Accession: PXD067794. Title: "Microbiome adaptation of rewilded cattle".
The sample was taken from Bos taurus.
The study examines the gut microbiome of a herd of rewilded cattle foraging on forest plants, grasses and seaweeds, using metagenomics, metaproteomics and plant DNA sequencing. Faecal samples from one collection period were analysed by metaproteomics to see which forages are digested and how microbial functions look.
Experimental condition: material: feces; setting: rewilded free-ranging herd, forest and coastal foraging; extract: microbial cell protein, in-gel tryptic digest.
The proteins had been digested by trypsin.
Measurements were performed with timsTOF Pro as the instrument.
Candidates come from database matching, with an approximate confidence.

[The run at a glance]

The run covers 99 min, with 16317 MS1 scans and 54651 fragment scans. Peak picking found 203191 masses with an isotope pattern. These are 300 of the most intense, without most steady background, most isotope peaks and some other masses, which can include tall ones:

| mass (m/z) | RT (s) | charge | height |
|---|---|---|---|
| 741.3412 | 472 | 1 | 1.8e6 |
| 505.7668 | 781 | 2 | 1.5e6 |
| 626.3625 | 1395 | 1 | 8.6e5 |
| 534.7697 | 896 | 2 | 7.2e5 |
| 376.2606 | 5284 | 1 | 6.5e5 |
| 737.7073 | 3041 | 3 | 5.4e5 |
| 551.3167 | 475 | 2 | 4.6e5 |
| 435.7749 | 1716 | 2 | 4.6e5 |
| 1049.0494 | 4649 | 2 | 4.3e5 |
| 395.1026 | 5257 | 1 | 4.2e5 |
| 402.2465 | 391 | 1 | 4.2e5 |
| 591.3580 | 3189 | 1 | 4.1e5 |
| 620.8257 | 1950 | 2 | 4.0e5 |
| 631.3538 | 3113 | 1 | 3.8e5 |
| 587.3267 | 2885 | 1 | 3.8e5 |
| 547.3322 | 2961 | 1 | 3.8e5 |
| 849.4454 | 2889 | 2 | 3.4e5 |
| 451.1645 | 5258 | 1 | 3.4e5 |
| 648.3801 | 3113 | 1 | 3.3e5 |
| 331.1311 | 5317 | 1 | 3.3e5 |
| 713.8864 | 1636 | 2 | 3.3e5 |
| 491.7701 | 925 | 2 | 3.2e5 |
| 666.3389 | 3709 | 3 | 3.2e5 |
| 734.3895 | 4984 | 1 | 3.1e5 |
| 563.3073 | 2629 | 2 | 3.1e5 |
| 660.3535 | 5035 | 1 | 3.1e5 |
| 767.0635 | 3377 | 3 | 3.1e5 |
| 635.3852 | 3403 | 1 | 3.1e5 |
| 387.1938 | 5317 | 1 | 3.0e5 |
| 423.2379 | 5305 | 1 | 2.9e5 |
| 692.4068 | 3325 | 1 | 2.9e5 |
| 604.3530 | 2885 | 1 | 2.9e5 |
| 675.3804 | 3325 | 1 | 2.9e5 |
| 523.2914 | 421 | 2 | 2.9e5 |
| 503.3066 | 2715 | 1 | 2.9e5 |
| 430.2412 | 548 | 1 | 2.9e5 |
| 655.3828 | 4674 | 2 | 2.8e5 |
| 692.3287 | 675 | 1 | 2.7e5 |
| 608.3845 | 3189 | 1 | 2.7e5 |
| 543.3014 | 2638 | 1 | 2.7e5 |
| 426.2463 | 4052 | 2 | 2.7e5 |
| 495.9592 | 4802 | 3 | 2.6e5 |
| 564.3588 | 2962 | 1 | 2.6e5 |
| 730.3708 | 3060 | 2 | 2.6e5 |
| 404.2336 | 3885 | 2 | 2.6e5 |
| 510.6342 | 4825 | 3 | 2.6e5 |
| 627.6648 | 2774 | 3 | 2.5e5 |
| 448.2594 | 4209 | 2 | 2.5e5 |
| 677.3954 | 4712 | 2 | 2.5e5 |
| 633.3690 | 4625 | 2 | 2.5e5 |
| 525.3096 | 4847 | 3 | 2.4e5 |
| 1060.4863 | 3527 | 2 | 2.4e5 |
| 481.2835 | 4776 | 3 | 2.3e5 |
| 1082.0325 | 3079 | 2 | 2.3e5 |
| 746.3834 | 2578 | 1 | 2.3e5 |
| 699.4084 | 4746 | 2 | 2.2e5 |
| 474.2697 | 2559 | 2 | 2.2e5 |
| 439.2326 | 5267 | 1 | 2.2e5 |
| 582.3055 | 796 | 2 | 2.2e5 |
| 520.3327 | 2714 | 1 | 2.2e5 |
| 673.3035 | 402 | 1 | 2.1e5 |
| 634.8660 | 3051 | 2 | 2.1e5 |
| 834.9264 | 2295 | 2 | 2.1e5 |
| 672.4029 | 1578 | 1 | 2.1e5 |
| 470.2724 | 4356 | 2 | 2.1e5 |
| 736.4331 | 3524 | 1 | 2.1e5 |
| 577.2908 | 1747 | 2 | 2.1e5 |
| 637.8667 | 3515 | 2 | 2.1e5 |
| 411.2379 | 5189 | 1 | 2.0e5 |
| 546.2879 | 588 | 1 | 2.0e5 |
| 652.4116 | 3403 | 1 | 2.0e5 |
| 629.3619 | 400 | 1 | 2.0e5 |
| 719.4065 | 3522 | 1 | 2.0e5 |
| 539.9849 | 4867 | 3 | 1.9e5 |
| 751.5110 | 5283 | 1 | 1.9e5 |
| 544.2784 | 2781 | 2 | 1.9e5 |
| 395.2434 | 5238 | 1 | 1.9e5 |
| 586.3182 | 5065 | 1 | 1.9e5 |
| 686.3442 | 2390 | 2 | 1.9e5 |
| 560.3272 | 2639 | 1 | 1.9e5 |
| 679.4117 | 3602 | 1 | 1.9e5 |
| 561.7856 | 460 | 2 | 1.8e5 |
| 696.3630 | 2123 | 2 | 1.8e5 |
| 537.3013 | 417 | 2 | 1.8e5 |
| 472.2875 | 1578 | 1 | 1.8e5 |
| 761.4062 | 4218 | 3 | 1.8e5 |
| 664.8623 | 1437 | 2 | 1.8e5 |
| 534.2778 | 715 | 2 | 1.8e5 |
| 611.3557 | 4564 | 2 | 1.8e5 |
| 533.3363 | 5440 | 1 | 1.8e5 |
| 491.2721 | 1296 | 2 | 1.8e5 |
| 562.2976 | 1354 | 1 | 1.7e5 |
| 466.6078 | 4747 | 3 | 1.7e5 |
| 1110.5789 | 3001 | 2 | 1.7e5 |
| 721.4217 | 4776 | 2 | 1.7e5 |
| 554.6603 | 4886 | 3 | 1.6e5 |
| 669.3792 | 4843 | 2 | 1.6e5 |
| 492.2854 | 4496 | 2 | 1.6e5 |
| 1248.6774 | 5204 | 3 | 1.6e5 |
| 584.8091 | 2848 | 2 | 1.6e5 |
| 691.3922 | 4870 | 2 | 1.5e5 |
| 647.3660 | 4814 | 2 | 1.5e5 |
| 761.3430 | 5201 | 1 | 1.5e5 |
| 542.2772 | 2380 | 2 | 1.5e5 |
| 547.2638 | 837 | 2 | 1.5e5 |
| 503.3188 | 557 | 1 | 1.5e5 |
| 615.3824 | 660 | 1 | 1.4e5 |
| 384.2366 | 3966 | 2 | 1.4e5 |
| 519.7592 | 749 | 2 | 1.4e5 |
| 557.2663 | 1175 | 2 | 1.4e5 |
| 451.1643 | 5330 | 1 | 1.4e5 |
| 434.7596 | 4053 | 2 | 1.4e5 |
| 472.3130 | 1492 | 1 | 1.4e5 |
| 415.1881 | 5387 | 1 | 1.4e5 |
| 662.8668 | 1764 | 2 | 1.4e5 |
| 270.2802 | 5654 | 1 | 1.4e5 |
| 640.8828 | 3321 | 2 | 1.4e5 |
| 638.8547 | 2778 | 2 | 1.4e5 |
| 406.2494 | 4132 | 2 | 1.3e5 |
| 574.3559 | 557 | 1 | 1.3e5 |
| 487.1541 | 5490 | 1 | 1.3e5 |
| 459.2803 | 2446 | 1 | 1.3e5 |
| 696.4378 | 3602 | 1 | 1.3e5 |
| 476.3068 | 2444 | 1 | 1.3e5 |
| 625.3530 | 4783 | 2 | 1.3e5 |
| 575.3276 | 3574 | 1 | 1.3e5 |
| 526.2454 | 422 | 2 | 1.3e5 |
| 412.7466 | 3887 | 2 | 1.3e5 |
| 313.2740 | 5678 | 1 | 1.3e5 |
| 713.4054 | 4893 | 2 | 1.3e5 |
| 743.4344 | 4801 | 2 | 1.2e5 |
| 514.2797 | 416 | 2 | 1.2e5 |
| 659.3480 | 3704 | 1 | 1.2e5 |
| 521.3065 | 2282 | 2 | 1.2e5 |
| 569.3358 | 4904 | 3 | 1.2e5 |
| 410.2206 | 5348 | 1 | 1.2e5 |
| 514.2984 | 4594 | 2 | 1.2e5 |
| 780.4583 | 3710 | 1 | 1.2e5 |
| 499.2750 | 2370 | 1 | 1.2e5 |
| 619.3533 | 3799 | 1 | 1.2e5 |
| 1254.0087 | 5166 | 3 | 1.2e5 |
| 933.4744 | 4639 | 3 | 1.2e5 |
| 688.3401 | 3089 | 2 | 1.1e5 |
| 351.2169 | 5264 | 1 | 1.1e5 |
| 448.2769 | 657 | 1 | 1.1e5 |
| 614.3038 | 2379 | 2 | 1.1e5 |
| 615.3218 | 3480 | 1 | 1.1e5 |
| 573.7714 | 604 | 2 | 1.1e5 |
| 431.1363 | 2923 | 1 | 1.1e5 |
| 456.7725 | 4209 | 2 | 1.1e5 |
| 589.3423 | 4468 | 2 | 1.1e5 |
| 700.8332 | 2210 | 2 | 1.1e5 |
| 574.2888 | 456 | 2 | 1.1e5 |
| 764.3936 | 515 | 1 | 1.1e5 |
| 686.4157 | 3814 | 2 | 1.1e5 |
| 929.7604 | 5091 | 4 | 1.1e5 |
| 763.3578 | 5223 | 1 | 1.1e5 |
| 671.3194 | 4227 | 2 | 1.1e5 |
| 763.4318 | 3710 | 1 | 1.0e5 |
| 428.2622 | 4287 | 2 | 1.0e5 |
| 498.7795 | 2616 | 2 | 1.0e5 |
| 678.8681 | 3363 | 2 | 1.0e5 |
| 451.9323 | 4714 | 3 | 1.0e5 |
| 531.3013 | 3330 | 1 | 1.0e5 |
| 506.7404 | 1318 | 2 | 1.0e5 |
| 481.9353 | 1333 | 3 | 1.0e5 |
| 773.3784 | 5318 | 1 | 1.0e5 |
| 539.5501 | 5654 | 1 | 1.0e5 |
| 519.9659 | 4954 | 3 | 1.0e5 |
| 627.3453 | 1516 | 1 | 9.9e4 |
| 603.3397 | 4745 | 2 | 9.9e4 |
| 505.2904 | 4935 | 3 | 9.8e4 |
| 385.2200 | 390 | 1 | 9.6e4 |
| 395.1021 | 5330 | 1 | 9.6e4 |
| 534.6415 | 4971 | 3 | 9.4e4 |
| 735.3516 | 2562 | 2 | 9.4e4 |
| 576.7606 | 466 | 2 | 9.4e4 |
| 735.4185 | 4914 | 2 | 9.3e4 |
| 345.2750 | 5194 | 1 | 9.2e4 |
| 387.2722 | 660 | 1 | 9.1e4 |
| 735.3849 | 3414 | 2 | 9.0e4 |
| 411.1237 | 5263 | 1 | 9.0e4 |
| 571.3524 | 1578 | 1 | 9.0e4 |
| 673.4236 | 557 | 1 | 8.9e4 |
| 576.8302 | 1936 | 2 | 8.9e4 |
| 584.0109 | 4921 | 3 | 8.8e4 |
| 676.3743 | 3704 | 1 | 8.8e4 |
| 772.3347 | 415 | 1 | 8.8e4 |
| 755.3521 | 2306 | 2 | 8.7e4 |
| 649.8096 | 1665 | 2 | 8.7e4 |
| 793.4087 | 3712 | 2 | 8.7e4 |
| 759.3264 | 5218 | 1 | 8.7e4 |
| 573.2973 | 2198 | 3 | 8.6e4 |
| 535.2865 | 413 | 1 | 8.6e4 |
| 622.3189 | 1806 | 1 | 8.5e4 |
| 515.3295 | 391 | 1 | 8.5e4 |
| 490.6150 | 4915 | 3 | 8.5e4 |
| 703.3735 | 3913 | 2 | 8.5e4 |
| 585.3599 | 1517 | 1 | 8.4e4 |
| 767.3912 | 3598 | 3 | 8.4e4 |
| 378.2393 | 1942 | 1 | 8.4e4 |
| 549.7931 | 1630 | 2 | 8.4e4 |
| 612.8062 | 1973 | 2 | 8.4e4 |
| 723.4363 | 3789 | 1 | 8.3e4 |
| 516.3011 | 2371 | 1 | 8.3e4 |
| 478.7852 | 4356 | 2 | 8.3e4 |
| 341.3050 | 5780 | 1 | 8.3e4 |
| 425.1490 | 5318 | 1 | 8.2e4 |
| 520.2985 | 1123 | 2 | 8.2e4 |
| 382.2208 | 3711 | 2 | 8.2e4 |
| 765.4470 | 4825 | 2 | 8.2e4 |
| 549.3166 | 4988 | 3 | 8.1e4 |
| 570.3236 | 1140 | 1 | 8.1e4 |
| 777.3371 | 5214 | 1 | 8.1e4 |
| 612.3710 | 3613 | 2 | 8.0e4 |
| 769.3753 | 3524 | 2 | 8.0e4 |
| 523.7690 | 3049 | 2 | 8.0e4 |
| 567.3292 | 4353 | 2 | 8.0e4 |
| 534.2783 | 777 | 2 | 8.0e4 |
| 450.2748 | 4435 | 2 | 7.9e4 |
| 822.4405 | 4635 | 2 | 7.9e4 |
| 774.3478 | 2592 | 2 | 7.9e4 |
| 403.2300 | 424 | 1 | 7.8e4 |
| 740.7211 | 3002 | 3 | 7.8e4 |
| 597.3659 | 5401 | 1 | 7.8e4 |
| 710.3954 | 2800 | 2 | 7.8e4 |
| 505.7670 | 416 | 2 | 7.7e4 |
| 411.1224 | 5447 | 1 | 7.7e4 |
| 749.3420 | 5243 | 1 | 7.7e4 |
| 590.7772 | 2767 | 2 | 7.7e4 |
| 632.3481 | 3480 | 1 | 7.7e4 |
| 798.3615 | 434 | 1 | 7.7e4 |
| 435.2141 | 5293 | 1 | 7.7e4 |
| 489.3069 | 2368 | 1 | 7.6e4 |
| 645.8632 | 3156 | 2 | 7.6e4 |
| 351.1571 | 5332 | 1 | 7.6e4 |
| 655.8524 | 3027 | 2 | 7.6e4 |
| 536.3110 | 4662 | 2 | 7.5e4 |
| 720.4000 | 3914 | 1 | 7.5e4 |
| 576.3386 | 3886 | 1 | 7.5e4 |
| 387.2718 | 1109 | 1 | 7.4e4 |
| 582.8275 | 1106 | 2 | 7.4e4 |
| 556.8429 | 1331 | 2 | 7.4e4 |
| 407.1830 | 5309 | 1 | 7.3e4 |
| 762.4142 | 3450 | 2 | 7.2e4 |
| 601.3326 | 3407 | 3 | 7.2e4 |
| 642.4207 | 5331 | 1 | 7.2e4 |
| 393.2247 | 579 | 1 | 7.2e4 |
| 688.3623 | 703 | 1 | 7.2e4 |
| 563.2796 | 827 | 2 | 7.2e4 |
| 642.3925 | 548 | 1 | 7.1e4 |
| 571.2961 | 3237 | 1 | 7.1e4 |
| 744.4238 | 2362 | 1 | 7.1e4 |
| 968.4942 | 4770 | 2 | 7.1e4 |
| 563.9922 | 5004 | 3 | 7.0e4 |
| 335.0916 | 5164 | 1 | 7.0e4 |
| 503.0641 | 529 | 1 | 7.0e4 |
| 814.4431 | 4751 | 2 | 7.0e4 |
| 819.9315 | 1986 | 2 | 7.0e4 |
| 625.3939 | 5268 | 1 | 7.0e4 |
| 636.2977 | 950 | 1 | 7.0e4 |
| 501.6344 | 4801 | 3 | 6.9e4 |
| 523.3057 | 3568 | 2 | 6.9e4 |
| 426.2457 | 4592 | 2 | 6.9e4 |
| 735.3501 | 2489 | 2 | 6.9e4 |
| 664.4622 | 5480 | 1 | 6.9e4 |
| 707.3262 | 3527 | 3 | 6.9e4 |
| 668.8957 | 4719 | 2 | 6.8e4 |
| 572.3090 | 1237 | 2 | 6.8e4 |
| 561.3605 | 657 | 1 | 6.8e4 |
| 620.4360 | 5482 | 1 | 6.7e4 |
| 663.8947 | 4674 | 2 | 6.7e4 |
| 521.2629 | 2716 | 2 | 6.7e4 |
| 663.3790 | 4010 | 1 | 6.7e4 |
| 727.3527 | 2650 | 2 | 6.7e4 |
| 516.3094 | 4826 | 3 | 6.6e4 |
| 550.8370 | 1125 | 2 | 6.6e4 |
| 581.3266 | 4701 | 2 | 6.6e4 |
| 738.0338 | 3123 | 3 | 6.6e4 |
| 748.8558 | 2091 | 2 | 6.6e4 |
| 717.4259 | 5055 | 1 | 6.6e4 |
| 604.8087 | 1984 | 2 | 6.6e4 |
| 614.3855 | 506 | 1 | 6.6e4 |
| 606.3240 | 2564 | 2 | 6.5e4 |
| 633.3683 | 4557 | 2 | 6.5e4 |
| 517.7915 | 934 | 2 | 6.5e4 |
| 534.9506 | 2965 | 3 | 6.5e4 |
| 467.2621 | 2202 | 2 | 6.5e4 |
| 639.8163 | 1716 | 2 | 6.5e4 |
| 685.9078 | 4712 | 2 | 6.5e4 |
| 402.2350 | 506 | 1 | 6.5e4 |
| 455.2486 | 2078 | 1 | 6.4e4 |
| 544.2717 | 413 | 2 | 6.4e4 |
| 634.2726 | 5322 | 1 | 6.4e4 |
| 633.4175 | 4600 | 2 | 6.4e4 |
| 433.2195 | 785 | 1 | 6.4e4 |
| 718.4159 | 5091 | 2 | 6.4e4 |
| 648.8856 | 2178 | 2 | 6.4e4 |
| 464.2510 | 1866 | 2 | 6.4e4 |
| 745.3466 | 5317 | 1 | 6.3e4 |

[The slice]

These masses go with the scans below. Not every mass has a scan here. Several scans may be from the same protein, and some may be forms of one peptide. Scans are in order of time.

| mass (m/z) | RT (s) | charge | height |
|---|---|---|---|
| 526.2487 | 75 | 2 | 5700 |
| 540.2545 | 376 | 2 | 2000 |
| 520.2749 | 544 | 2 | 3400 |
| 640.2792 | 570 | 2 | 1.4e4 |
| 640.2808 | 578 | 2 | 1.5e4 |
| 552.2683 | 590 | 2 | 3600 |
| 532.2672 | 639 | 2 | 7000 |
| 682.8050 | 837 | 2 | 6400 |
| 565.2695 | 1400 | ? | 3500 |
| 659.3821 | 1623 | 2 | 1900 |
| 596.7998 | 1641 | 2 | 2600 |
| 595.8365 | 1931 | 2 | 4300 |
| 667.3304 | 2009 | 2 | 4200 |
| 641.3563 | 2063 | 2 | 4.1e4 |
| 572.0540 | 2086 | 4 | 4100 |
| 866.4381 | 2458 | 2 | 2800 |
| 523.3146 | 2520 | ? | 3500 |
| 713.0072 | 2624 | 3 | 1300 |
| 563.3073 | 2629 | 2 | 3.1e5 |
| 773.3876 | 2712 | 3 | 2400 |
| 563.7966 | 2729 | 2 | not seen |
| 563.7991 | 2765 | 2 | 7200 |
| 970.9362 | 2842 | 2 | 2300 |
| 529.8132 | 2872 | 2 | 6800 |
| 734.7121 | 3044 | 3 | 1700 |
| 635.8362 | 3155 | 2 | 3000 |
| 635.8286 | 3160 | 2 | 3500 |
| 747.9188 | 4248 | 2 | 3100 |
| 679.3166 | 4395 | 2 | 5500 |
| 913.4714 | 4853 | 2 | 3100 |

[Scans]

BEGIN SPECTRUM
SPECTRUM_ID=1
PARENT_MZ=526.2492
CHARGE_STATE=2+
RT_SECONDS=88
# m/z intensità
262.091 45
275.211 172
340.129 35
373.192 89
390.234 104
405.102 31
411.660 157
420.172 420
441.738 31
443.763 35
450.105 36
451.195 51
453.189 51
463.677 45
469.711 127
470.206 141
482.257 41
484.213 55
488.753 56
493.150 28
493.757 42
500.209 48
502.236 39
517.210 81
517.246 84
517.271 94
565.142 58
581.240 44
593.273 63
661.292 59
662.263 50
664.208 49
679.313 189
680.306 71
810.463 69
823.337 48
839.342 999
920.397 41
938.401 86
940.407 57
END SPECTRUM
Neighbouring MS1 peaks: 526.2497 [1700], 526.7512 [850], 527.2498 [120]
Peptide call: IVC(+57.02)EC(+57.02)DKK [99%]
From: Phospholipase A2 (PLA2G2A, Q0IIC8)
Assignments:
275.211,y2
390.234,y3
679.313,y5
839.342,y6
420.172,y6 2+
938.401,y7
469.711,y7 2+
373.192,b3
502.236,b4
662.263,b5
453.189,b7 2+
661.292,y5-H2O
411.660,y6-NH3 2+
920.397,y7-H2O
517.246,p-H2O 2+
565.142,internal C(+57.02)EC(+57.02)D

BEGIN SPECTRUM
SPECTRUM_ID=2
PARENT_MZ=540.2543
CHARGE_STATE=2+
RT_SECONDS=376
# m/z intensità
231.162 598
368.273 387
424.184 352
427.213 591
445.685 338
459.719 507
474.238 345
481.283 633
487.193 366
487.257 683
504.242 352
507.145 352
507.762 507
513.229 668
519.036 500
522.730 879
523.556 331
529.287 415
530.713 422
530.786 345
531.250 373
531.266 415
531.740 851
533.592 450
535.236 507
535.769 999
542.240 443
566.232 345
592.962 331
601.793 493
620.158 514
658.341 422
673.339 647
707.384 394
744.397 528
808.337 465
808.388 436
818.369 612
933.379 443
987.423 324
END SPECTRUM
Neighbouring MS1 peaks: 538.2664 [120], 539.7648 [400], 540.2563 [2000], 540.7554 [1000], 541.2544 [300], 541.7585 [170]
Peptide call: RIVC(+57.02)EC(+57.02)DK [95%]
From: Phospholipase A2 (PLA2G2A, Q0IIC8)
Assignments:
529.287,b4
658.341,b5
818.369,b6
933.379,b7
531.250,p-H2O 2+
531.740,p-NH3 2+

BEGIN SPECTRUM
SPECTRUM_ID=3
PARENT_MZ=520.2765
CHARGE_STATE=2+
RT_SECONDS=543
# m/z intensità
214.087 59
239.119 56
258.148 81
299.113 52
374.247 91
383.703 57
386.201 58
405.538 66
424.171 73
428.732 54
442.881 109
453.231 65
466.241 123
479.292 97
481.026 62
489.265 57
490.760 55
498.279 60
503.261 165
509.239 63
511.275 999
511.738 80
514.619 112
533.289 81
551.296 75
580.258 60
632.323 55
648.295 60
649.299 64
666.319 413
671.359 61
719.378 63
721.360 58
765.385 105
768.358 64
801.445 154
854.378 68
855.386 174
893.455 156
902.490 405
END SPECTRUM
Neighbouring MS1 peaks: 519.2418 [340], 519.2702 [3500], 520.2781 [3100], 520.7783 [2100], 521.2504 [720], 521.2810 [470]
Peptide call: HTVNVDVQK [99%]
From: Amino acid transporter heavy chain SLC3A1 (SLC3A1, Q3SZF7)
Assignments:
489.265,y4
801.445,y7
902.490,y8
551.296,b5
666.319,b6
765.385,b7
893.455,b8
258.148,y2-NH3
533.289,b5-H2O
649.299,b6-NH3
511.275,p-H2O 2+

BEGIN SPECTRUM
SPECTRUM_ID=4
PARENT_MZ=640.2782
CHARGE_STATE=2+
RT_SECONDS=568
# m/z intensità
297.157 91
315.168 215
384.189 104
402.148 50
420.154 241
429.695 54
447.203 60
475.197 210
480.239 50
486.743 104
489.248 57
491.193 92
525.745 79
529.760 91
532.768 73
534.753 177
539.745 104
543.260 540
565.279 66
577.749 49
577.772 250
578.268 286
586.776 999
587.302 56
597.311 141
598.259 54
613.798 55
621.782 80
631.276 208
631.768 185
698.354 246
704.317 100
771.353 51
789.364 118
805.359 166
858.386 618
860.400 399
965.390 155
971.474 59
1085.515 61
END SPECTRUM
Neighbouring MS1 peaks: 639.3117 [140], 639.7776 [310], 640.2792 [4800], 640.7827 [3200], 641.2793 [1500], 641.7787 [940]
Peptide call: NSLC(+57.02)TGRAP(+15.99)QC(+57.02) [70%]
From: Phospholipase A2 (PLA2G2A, Q0IIC8), if the peptide is right
Assignments:
420.154,y3
491.193,y4
704.317,y6
805.359,y7
965.390,y8
539.745,y9 2+
315.168,b3
475.197,b4
789.364,b7
860.400,b8
297.157,b3-H2O
771.353,b7-H2O
447.203,a4
631.276,p-H2O 2+
631.768,p-NH3 2+

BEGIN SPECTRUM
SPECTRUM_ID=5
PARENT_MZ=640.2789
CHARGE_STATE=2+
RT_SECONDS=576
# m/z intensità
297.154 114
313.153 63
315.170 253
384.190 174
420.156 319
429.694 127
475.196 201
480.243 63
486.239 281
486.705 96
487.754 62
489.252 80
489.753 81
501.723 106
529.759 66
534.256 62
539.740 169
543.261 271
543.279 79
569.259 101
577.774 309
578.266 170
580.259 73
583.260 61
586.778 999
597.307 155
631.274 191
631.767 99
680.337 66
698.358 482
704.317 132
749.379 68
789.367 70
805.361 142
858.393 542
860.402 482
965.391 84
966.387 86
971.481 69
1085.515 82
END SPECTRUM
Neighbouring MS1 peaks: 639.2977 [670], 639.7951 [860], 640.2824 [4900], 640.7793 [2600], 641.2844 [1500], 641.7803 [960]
Peptide call: NSLC(+57.02)TGRAP(+15.99)QC(+57.02) [75%]
From: Phospholipase A2 (PLA2G2A, Q0IIC8), if the peptide is right
Assignments:
420.156,y3
704.317,y6
805.361,y7
965.391,y8
539.740,y9 2+
583.260,y10 2+
315.170,b3
475.196,b4
789.367,b7
860.402,b8
297.154,b3-H2O
631.274,p-H2O 2+
631.767,p-NH3 2+
313.153,internal AP(+15.99)Q
966.387,y8 isotope

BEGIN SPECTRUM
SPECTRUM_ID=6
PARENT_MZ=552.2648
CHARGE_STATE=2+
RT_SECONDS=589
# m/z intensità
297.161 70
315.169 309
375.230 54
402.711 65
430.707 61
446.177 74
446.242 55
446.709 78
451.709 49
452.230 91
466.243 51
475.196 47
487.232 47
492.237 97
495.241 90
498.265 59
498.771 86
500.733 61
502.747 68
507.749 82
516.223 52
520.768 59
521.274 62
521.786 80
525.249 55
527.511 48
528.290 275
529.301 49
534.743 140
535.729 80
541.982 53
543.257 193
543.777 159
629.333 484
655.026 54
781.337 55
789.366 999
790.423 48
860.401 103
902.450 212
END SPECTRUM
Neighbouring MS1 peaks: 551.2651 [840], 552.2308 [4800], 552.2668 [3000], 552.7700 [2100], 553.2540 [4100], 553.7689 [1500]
Peptide call: NSLC(+57.02)TGRAPQ [99%]
From: Phospholipase A2 (PLA2G2A, Q0IIC8)
Assignments:
528.290,y5
629.333,y6
902.450,y8
495.241,y9 2+
315.169,b3
475.196,b4
789.366,b7
860.401,b8
430.707,b8 2+
297.161,b3-H2O
543.257,p-H2O 2+

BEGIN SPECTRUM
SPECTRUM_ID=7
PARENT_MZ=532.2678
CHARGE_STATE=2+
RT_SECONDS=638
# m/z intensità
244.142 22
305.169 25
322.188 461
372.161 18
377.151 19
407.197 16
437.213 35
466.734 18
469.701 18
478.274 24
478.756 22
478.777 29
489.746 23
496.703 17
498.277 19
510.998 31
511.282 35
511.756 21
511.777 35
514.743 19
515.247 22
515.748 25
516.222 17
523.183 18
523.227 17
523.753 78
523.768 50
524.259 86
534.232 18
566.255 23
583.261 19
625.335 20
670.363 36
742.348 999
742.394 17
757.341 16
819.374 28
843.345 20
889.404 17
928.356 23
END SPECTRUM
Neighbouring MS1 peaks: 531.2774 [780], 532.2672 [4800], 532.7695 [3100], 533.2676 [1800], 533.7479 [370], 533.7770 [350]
Peptide call: NLNREDFR [90%]
From: Lactotransferrin (LTF, P24627)
Assignments:
322.188,y2
437.213,y3
566.255,y4
498.277,b4
742.348,b6
889.404,b7
819.374,y6-NH3
466.734,y7-NH3 2+
523.753,p-NH3 2+
524.259,p-NH3 2+ isotope

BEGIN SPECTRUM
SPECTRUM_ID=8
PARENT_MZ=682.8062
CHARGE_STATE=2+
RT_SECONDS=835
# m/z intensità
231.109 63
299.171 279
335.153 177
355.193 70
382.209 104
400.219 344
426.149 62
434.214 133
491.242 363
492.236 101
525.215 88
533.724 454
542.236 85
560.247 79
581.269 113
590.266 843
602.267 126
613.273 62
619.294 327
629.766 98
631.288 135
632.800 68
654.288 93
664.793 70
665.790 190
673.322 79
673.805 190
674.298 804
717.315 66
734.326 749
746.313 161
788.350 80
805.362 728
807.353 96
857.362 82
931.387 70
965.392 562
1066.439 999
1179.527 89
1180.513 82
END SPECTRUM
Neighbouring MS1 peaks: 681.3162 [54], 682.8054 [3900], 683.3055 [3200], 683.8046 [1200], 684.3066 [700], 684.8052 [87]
Peptide call: GQITC(+57.02)ADQGVC(+57.02)R [99%]
From: Phospholipase A2 (PLA2G2A, Q0IIC8)
Assignments:
335.153,y2
434.214,y3
491.242,y4
619.294,y5
734.326,y6
805.362,y7
965.392,y8
1066.439,y9
533.724,y9 2+
1179.527,y10
590.266,y10 2+
654.288,y11 2+
299.171,b3
400.219,b4
560.247,b5
631.288,b6
746.313,b7
931.387,b9
602.267,y5-NH3
525.215,y9-NH3 2+
382.209,b4-H2O
542.236,b5-H2O
613.273,b6-H2O
673.805,p-H2O 2+
674.298,p-NH3 2+

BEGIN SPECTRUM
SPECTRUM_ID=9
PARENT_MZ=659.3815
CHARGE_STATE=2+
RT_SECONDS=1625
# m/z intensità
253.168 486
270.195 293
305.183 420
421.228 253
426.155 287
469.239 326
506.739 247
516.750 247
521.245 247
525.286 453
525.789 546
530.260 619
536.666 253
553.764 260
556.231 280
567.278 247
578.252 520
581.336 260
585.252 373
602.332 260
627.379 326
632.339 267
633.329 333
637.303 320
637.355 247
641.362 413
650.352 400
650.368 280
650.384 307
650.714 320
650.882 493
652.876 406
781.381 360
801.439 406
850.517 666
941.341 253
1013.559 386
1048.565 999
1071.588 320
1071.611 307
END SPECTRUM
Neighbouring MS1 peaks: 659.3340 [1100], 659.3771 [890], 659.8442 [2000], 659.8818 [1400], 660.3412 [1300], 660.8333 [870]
Peptide call: LRPVAAEIYGTK [90%]
From: Lactotransferrin (LTF, P24627)
Assignments:
305.183,y3
581.336,y5
1048.565,y10
270.195,b2
850.517,b8
1013.559,b9
253.168,b2-NH3
650.368,p-H2O 2+

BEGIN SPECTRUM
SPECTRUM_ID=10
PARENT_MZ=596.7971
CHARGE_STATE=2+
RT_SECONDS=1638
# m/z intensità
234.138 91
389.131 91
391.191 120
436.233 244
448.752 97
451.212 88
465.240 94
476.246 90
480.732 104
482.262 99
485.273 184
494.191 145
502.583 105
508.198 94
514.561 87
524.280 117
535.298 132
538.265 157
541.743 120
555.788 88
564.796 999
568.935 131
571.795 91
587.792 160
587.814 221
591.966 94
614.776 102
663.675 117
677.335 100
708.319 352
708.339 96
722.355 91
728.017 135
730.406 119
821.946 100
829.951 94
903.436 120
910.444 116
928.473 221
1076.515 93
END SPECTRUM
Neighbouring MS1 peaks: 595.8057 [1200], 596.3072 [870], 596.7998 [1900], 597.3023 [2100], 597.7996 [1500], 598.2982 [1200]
Peptide call: KADAVTLDGGM(+15.99)V [65%]
From: Lactotransferrin (LTF, P24627), if the peptide is right
Assignments:
494.191,y5
708.319,y7
485.273,b5
436.233,b9 2+
928.473,b10
538.265,b11 2+
564.796,p-CH4SO 2+
587.792,p-H2O 2+

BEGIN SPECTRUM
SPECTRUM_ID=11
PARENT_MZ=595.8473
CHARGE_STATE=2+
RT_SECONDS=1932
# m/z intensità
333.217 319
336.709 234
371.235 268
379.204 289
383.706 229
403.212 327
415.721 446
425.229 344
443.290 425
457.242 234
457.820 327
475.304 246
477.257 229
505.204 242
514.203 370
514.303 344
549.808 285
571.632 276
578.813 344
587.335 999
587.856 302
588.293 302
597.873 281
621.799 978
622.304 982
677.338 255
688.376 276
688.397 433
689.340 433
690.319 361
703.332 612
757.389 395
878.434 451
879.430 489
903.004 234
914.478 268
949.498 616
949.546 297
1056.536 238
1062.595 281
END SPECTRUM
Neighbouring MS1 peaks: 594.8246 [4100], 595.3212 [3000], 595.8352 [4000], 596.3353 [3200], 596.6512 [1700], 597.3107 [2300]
Peptide call: KLNFNAGLSVK [99%]
From: Complement component C9 (C9, Q3MHN2)
Assignments:
333.217,y3
688.397,y7
949.498,y9
1062.595,y10
688.376,b6
587.335,p-NH3 2+

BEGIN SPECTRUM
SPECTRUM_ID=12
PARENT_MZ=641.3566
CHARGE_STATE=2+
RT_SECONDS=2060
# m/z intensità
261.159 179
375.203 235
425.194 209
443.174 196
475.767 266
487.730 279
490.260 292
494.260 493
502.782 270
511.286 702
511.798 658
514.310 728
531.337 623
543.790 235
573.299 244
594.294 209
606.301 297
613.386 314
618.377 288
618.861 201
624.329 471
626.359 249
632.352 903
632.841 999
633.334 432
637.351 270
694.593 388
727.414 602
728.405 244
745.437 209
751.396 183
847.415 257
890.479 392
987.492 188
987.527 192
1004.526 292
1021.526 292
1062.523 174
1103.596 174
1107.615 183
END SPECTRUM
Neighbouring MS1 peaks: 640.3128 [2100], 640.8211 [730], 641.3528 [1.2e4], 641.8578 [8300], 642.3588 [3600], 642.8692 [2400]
Peptide call: FLNYNVSIRR [90%]
From: Phospholipase A2 (PLA2G2A, Q0IIC8)
Assignments:
531.337,y4
511.286,y8 2+
261.159,b2
375.203,b3
1107.615,b9
514.310,y4-NH3
613.386,y5-NH3
727.414,y6-NH3
890.479,y7-NH3
1004.526,y8-NH3
632.352,p-H2O 2+
632.841,p-NH3 2+

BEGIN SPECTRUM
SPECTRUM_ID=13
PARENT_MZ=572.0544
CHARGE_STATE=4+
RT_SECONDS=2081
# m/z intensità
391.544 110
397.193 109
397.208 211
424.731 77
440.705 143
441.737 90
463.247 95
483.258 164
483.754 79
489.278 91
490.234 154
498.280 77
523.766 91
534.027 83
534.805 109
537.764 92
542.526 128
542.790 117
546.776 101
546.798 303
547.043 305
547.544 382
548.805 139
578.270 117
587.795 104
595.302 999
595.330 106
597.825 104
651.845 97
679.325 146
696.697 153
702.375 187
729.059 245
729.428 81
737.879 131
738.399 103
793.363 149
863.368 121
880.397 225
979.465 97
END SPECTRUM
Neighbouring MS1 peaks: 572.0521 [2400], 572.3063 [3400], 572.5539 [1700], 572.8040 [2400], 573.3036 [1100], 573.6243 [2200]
Peptide call: TPDKLQQATLPIVSNTDC(+57.02)RK [99%]
From: Chymotrypsinogen B (P00767)
Assignments:
463.247,y3
578.270,y4
679.325,y5
793.363,y6
880.397,y7
440.705,y7 2+
979.465,y8
490.234,y8 2+
546.776,y9 2+
595.302,y10 2+
397.208,y10 3+
651.845,y11 2+
702.375,y12 2+
737.879,y13 2+
441.737,b8 2+
548.805,b10 2+
863.368,y7-NH3
537.764,y9-H2O 2+
483.258,b9-H2O 2+
483.754,b9-NH3 2+
738.399,b14-NH3 2+

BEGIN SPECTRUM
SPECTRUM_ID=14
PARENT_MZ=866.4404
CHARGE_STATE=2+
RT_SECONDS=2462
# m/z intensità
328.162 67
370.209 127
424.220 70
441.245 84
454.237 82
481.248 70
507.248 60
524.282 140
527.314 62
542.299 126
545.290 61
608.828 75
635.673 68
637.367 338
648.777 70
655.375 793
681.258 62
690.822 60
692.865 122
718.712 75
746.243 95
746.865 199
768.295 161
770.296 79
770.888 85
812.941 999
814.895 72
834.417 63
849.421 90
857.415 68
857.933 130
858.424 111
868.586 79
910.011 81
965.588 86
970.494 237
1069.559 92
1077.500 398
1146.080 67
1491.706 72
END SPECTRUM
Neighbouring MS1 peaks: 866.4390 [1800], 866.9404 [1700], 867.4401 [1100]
Peptide call: none found

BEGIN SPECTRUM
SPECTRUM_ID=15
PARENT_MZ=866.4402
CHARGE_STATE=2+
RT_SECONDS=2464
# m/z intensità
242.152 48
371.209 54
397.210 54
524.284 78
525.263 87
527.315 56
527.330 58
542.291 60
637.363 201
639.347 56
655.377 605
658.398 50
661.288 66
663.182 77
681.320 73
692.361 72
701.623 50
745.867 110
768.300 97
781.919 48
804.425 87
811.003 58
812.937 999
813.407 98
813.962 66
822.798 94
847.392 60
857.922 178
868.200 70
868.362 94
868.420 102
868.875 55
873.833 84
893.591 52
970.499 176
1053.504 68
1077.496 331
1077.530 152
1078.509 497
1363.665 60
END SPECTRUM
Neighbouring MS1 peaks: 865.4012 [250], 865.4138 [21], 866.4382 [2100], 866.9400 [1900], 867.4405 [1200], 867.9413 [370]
Peptide call: not identified

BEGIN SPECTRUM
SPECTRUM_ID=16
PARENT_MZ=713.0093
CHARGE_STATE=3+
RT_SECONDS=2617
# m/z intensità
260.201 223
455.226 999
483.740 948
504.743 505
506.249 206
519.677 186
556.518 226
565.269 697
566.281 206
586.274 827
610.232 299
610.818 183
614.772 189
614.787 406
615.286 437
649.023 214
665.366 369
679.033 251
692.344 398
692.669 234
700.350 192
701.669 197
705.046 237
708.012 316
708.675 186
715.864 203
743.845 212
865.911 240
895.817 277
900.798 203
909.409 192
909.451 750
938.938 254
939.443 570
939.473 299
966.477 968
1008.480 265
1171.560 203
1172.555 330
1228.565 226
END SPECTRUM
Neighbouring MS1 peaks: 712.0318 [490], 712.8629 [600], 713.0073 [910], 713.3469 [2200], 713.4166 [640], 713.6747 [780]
Peptide call: LM(+15.99)FDRTEVYGPM(+15.99)QNYLK [90%]
From: Aminopeptidase N (ANPEP, P79098)
Assignments:
260.201,y2
665.366,y5
909.451,y7
455.226,y7 2+
966.477,y8
483.740,y8 2+
565.269,y9 2+
938.938,y15 2+
909.409,b7
1008.480,b8
504.743,b8 2+
1171.560,b9
586.274,b9 2+
1228.565,b10
614.787,b10 2+
615.286,b10 2+ isotope

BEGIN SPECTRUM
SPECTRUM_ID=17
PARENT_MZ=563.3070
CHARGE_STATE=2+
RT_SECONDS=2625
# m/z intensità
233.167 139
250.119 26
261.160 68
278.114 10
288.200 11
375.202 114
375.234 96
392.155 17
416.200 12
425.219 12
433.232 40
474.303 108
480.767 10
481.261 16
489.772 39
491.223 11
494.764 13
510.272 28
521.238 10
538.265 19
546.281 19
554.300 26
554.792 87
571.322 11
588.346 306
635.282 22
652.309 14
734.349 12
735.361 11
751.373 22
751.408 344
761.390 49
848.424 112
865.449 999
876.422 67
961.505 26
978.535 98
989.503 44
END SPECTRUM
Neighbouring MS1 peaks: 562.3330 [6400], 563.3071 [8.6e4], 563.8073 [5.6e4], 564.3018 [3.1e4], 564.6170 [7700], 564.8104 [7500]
Relative to scan 12, this peptide measures about 156.10 Da lighter. Shared peaks include that scan's b2 and b3. Moved by the same mass, divided by the ion's charge: scan 12's y4 to 375.234 (y3 here), y8 2+ to 433.232 (y7 2+ here).
Peptide call: FLNYNVSIR [99%]
From: Phospholipase A2 (PLA2G2A, Q0IIC8)
Assignments:
288.200,y2
375.234,y3
474.303,y4
588.346,y5
751.408,y6
865.449,y7
433.232,y7 2+
978.535,y8
489.772,y8 2+
261.160,b2
375.202,b3
538.265,b4
652.309,b5
751.373,b6
571.322,y5-NH3
848.424,y7-NH3
961.505,y8-NH3
480.767,y8-H2O 2+
481.261,y8-NH3 2+
521.238,b4-NH3
635.282,b5-NH3
734.349,b6-NH3
233.167,a2
510.272,a4
554.300,p-H2O 2+
554.792,p-NH3 2+
250.119,internal NY-CO
278.114,internal NY
392.155,internal NYN
491.223,internal NYNV

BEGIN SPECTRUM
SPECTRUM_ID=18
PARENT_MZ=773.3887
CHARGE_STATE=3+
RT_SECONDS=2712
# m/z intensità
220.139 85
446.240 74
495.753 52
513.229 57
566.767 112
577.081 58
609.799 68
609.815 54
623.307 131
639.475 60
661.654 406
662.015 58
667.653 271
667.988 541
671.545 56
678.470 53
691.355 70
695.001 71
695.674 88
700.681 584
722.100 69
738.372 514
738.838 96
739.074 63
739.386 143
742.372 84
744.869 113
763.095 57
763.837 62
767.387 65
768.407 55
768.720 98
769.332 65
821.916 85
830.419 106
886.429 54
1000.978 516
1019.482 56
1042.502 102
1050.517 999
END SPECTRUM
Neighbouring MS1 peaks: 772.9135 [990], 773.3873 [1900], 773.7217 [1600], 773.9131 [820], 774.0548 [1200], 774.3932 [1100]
Peptide call: ADKQEAVFENLDKPGETQVIS [90%]
From: Sulfide:quinone oxidoreductase, mitochondrial (SQOR, F1MKF8)
Assignments:
830.419,y8
742.372,b7
566.767,b10 2+
623.307,b11 2+
744.869,b13 2+
821.916,b15 2+
886.429,b16 2+
1000.978,b18 2+
1050.517,b19 2+
767.387,p-H2O 3+
513.229,internal PGETQ

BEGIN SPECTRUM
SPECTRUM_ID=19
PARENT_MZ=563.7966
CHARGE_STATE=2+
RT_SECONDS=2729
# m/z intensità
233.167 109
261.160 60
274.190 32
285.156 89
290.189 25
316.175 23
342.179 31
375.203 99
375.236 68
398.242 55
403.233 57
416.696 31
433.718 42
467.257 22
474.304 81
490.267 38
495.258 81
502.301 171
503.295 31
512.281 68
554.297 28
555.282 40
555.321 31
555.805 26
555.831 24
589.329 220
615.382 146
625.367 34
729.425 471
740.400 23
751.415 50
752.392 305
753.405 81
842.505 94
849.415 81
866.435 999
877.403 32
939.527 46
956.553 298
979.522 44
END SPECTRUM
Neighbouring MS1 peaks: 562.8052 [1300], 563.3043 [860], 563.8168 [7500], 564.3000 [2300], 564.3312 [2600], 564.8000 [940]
Compared with scan 17, this peptide measures about 0.98 Da heavier. The peaks in common include scan 17's b2, b3, y3 and y4. Shifted by that mass, divided by the ion's charge: scan 17's y5 to 589.329, y6 to 752.392, y7 to 866.435, y7 2+ to 433.718, y8 to 979.522.
Peptide call: FLNYN(+0.98)VSIR [99%]
From: Phospholipase A2 (PLA2G2A, Q0IIC8)
Assignments:
375.236,y3
474.304,y4
589.329,y5
752.392,y6
866.435,y7
433.718,y7 2+
979.522,y8
490.267,y8 2+
261.160,b2
375.203,b3
849.415,y7-NH3
233.167,a2
555.282,p-NH3 2+

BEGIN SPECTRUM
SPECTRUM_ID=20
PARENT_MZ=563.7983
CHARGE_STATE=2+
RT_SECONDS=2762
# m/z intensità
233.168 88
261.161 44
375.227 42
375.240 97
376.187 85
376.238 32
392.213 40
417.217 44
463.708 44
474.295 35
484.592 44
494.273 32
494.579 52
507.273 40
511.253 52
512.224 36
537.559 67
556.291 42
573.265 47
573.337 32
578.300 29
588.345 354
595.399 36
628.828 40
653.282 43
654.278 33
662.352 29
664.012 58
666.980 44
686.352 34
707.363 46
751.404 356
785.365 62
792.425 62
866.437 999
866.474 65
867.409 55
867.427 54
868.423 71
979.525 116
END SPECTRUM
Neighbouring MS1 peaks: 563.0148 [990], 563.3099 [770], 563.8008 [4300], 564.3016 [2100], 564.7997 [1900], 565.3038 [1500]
The same precursor as scan 19. A modification may sit on another residue here, which would move the fragments between the two sites. Recurring here: that scan's b2, y3, y4, y7 and y8.
Peptide call: FLN(+0.98)YNVSIR [99%]
From: Phospholipase A2 (PLA2G2A, Q0IIC8)
Assignments:
375.240,y3
474.295,y4
588.345,y5
751.404,y6
866.437,y7
979.525,y8
261.161,b2
376.187,b3
653.282,b5
233.168,a2

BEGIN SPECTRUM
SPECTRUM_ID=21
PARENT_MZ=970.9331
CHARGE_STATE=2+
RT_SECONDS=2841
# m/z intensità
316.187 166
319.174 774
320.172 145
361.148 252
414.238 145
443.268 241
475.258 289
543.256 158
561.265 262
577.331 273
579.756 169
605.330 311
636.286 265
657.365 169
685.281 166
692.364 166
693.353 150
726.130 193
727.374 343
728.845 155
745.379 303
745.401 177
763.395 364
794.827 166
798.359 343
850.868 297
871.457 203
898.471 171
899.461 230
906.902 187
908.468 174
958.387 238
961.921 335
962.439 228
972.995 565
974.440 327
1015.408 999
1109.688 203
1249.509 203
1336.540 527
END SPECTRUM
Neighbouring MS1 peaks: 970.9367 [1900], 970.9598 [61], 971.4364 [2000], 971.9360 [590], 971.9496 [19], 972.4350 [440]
Peptide call: GALLSYSAYGC(+57.02)YC(+57.02)GVSGR [99%]
From: Phospholipase A2 (PLA2G2A, Q0IIC8)
Assignments:
319.174,y3
475.258,y5
798.359,y7
958.387,y8
1015.408,y9
1249.509,y11
1336.540,y12
906.902,y16 2+
605.330,b6
692.364,b7
763.395,b8
745.379,b8-H2O
908.468,b9-H2O
577.331,a6
961.921,p-H2O 2+
962.439,p-NH3 2+

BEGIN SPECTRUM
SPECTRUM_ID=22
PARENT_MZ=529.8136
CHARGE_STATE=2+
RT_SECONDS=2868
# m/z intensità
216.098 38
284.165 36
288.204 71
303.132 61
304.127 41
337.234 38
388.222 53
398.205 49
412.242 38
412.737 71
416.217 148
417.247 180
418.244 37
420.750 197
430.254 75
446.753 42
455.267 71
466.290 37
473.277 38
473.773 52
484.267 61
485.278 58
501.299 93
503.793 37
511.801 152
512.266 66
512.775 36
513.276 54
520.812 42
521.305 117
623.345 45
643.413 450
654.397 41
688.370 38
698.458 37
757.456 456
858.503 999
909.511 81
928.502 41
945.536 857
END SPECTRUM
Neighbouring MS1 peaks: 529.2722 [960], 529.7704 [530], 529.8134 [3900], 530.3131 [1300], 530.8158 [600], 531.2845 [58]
Peptide call: ISTNILELR [99%]
From: Calcium-activated chloride channel regulator 1 (CLCA1, F1MGZ5)
Assignments:
288.204,y2
417.247,y3
643.413,y5
757.456,y6
858.503,y7
945.536,y8
473.277,y8 2+
416.217,b4
420.750,y7-H2O 2+
928.502,y8-NH3
284.165,b3-H2O
398.205,b4-H2O
512.266,b5-NH3
388.222,a4
520.812,p-H2O 2+
521.305,p-NH3 2+
216.098,internal TN
303.132,internal STN

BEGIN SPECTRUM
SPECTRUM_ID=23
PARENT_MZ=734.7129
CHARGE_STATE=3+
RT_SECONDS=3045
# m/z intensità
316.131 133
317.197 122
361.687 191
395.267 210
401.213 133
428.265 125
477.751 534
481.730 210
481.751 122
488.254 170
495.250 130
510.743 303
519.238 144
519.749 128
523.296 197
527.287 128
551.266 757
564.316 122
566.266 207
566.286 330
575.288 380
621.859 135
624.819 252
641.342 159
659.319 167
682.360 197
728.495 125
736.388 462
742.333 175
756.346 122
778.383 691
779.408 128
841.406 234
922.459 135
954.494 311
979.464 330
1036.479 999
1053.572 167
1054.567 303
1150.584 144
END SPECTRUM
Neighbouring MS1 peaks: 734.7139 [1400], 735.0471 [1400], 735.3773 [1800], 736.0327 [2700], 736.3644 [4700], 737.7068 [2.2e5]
Peptide call: AKSYYEVLVLGGGSGGISM(+15.99)AAR [90%]
From: Sulfide:quinone oxidoreductase, mitochondrial (SQOR, F1MKF8)
Assignments:
317.197,y3
551.266,y5
778.383,y8
922.459,y10
979.464,y11
1036.479,y12
575.288,y13 2+
624.819,y14 2+
742.333,b6
841.406,b7
954.494,b8
477.751,b8 2+
1053.572,b9
527.287,b9 2+
481.730,y11-NH3 2+
566.286,y13-H2O 2+

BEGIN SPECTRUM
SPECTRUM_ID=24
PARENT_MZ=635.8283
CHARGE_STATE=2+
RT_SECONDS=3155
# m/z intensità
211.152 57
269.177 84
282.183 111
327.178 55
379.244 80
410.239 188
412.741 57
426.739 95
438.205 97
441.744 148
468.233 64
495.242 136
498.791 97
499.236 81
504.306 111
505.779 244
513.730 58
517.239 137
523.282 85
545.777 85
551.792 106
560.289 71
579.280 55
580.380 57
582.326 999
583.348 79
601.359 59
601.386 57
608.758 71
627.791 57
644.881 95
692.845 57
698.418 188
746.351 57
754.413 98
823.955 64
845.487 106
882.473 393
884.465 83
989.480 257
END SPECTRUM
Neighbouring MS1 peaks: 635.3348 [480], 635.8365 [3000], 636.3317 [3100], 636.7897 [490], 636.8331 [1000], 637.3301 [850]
Peptide call: APIPDLFPP(+15.99)C(+57.02)K [20%]; APIPDLFP(+15.99)PC(+57.02)K [20%]
From: Calcium-activated chloride channel regulator 1 (CLCA1, F1MGZ5), if the peptide is right
Assignments under the best match:
517.239,y4
989.480,y8
495.242,y8 2+
551.792,y9 2+
282.183,b3
754.413,b7
499.236,y4-H2O
438.205,y7-NH3 2+

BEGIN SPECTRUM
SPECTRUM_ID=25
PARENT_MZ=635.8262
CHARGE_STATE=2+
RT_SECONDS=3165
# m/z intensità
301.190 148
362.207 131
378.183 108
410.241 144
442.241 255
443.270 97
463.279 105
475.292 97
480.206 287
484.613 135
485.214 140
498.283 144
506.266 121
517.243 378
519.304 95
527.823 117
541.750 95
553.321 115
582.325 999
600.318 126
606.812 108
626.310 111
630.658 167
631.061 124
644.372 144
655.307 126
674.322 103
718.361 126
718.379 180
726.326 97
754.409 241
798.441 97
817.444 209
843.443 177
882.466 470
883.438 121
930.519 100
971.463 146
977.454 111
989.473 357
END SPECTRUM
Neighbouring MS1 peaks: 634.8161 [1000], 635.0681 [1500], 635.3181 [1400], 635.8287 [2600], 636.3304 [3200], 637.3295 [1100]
Peptide call: APIPDLFP(+15.99)PC(+57.02)K [15%]; APIPDLFPP(+15.99)C(+57.02)K [15%]
From: Calcium-activated chloride channel regulator 1 (CLCA1, F1MGZ5), if the peptide is right
Assignments under the best match:
517.243,y4
989.473,y8
600.318,y10 2+
754.409,b7
971.463,y8-H2O

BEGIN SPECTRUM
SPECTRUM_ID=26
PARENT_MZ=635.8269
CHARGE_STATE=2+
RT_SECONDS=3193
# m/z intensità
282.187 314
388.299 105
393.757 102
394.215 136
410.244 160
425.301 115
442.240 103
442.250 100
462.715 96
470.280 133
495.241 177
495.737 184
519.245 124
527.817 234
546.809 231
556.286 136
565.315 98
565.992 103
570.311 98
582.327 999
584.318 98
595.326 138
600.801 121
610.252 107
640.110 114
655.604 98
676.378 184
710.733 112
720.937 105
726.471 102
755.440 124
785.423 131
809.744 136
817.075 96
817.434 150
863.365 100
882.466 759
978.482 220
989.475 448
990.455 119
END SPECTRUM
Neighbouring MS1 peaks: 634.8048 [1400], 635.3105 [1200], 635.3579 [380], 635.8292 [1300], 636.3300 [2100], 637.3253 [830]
Peptide call: no peptide assigned

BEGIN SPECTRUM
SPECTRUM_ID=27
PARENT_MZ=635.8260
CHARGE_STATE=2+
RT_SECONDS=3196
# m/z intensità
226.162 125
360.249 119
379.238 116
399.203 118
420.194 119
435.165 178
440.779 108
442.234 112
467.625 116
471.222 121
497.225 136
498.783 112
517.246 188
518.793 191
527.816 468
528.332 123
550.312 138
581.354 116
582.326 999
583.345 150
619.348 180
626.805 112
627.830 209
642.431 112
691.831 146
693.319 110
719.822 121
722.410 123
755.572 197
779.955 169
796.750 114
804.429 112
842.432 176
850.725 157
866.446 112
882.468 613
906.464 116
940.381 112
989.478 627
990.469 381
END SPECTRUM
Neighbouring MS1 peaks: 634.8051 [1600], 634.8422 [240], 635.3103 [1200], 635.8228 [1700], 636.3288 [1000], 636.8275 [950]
Peptide call: unknown

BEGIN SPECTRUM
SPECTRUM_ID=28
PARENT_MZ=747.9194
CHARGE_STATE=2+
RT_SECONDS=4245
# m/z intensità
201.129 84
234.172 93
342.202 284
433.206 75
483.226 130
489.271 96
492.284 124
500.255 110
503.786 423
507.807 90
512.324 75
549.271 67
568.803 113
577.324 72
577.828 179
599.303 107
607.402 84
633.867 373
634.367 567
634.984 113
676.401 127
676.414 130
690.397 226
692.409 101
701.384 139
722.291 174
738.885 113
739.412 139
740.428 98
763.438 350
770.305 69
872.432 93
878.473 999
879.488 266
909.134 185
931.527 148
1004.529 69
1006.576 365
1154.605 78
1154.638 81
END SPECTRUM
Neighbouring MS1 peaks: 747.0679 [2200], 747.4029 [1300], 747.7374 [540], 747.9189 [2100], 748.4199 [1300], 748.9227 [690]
Peptide call: DLLFKDSALGFLR [99%]
From: Lactotransferrin (LTF, P24627)
Assignments:
492.284,y4
676.414,y6
763.438,y7
878.473,y8
1006.576,y9
503.786,y9 2+
577.324,y10 2+
633.867,y11 2+
690.397,y12 2+
342.202,b3
489.271,b4
568.803,y10-NH3 2+
739.412,p-NH3 2+
634.367,y11 2+ isotope

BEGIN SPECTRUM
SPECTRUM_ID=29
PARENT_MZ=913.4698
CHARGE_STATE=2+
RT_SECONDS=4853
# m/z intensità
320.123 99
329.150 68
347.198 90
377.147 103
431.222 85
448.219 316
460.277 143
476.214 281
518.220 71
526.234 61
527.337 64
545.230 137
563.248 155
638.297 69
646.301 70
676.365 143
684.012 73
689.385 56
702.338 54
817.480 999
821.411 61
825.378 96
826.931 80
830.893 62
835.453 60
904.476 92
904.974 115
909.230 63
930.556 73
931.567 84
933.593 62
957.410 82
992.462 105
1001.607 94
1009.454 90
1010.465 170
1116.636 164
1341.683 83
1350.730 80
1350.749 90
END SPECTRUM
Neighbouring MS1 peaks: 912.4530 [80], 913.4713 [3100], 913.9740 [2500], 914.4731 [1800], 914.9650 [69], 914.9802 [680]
Peptide call: GVDGFSFDALPFLLEAK [99%]
From: Amino acid transporter heavy chain SLC3A1 (SLC3A1, Q3SZF7)
Assignments:
347.198,y3
460.277,y4
817.480,y7
930.556,y8
1001.607,y9
1116.636,y10
1350.730,y12
329.150,b4
476.214,b5
563.248,b6
1009.454,b10
545.230,b6-H2O
448.219,a5
904.476,p-H2O 2+
904.974,p-NH3 2+
320.123,internal DGF
931.567,y8 isotope

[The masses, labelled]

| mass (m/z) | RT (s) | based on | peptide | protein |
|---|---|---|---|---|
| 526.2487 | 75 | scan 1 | IVC(+57.02)EC(+57.02)DKK | PLA2G2A |
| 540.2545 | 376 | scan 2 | RIVC(+57.02)EC(+57.02)DK | PLA2G2A |
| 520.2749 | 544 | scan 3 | HTVNVDVQK | SLC3A1 |
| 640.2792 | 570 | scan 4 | NSLC(+57.02)TGRAP(+15.99)QC(+57.02) (uncertain) | PLA2G2A, if the peptide is right |
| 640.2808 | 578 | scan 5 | NSLC(+57.02)TGRAP(+15.99)QC(+57.02) (uncertain) | PLA2G2A, if the peptide is right |
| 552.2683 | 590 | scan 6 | NSLC(+57.02)TGRAPQ | PLA2G2A |
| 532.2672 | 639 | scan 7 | NLNREDFR | LTF |
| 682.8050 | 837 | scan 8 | GQITC(+57.02)ADQGVC(+57.02)R | PLA2G2A |
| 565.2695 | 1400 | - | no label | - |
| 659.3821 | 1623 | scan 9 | LRPVAAEIYGTK | LTF |
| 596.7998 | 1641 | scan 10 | KADAVTLDGGM(+15.99)V (uncertain) | LTF, if the peptide is right |
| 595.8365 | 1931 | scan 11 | KLNFNAGLSVK | C9 |
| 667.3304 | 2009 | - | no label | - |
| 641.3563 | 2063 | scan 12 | FLNYNVSIRR | PLA2G2A |
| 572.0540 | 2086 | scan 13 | TPDKLQQATLPIVSNTDC(+57.02)RK | Chymotrypsinogen B (P00767) |
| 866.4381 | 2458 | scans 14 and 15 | no label | - |
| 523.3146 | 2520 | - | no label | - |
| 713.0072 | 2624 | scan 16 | LM(+15.99)FDRTEVYGPM(+15.99)QNYLK | ANPEP |
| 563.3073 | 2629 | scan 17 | FLNYNVSIR | PLA2G2A |
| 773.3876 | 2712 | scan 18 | ADKQEAVFENLDKPGETQVIS | SQOR |
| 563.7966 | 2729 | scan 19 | FLNYN(+0.98)VSIR | PLA2G2A |
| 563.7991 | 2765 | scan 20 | FLN(+0.98)YNVSIR | PLA2G2A |
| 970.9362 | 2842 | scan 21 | GALLSYSAYGC(+57.02)YC(+57.02)GVSGR | PLA2G2A |
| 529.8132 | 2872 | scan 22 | ISTNILELR | CLCA1 |
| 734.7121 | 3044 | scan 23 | AKSYYEVLVLGGGSGGISM(+15.99)AAR | SQOR |
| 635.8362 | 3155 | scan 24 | APIPDLFPP(+15.99)C(+57.02)K (only a guess) | CLCA1, if the peptide is right |
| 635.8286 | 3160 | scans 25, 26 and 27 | APIPDLFP(+15.99)PC(+57.02)K (only a guess) | CLCA1, if the peptide is right |
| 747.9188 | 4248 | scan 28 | DLLFKDSALGFLR | LTF |
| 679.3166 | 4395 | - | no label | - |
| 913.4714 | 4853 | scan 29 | GVDGFSFDALPFLLEAK | SLC3A1 |

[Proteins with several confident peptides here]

- Scans 1, 2, 6, 8, 12, 17, 19, 20 and 21: 7 peptides of Phospholipase A2 (PLA2G2A, Q0IIC8). These scans cover residues 36-53, 83-113 and 134-143 of its 144 residues. Scans 4 and 5 may belong here too.
- Scans 3 and 29: 2 peptides of Amino acid transporter heavy chain SLC3A1 (SLC3A1, Q3SZF7). These scans cover residues 307-323 and 534-542 of its 685 residues.
- Scans 7, 9 and 28: 3 peptides of Lactotransferrin (LTF, P24627). These scans cover residues 93-104, 316-328 and 582-589 of its 708 residues. Scan 10 may belong here too.
- Scans 18 and 23: 2 peptides of Sulfide:quinone oxidoreductase, mitochondrial (SQOR, F1MKF8). These scans cover residues 40-61 and 268-288 of its 450 residues.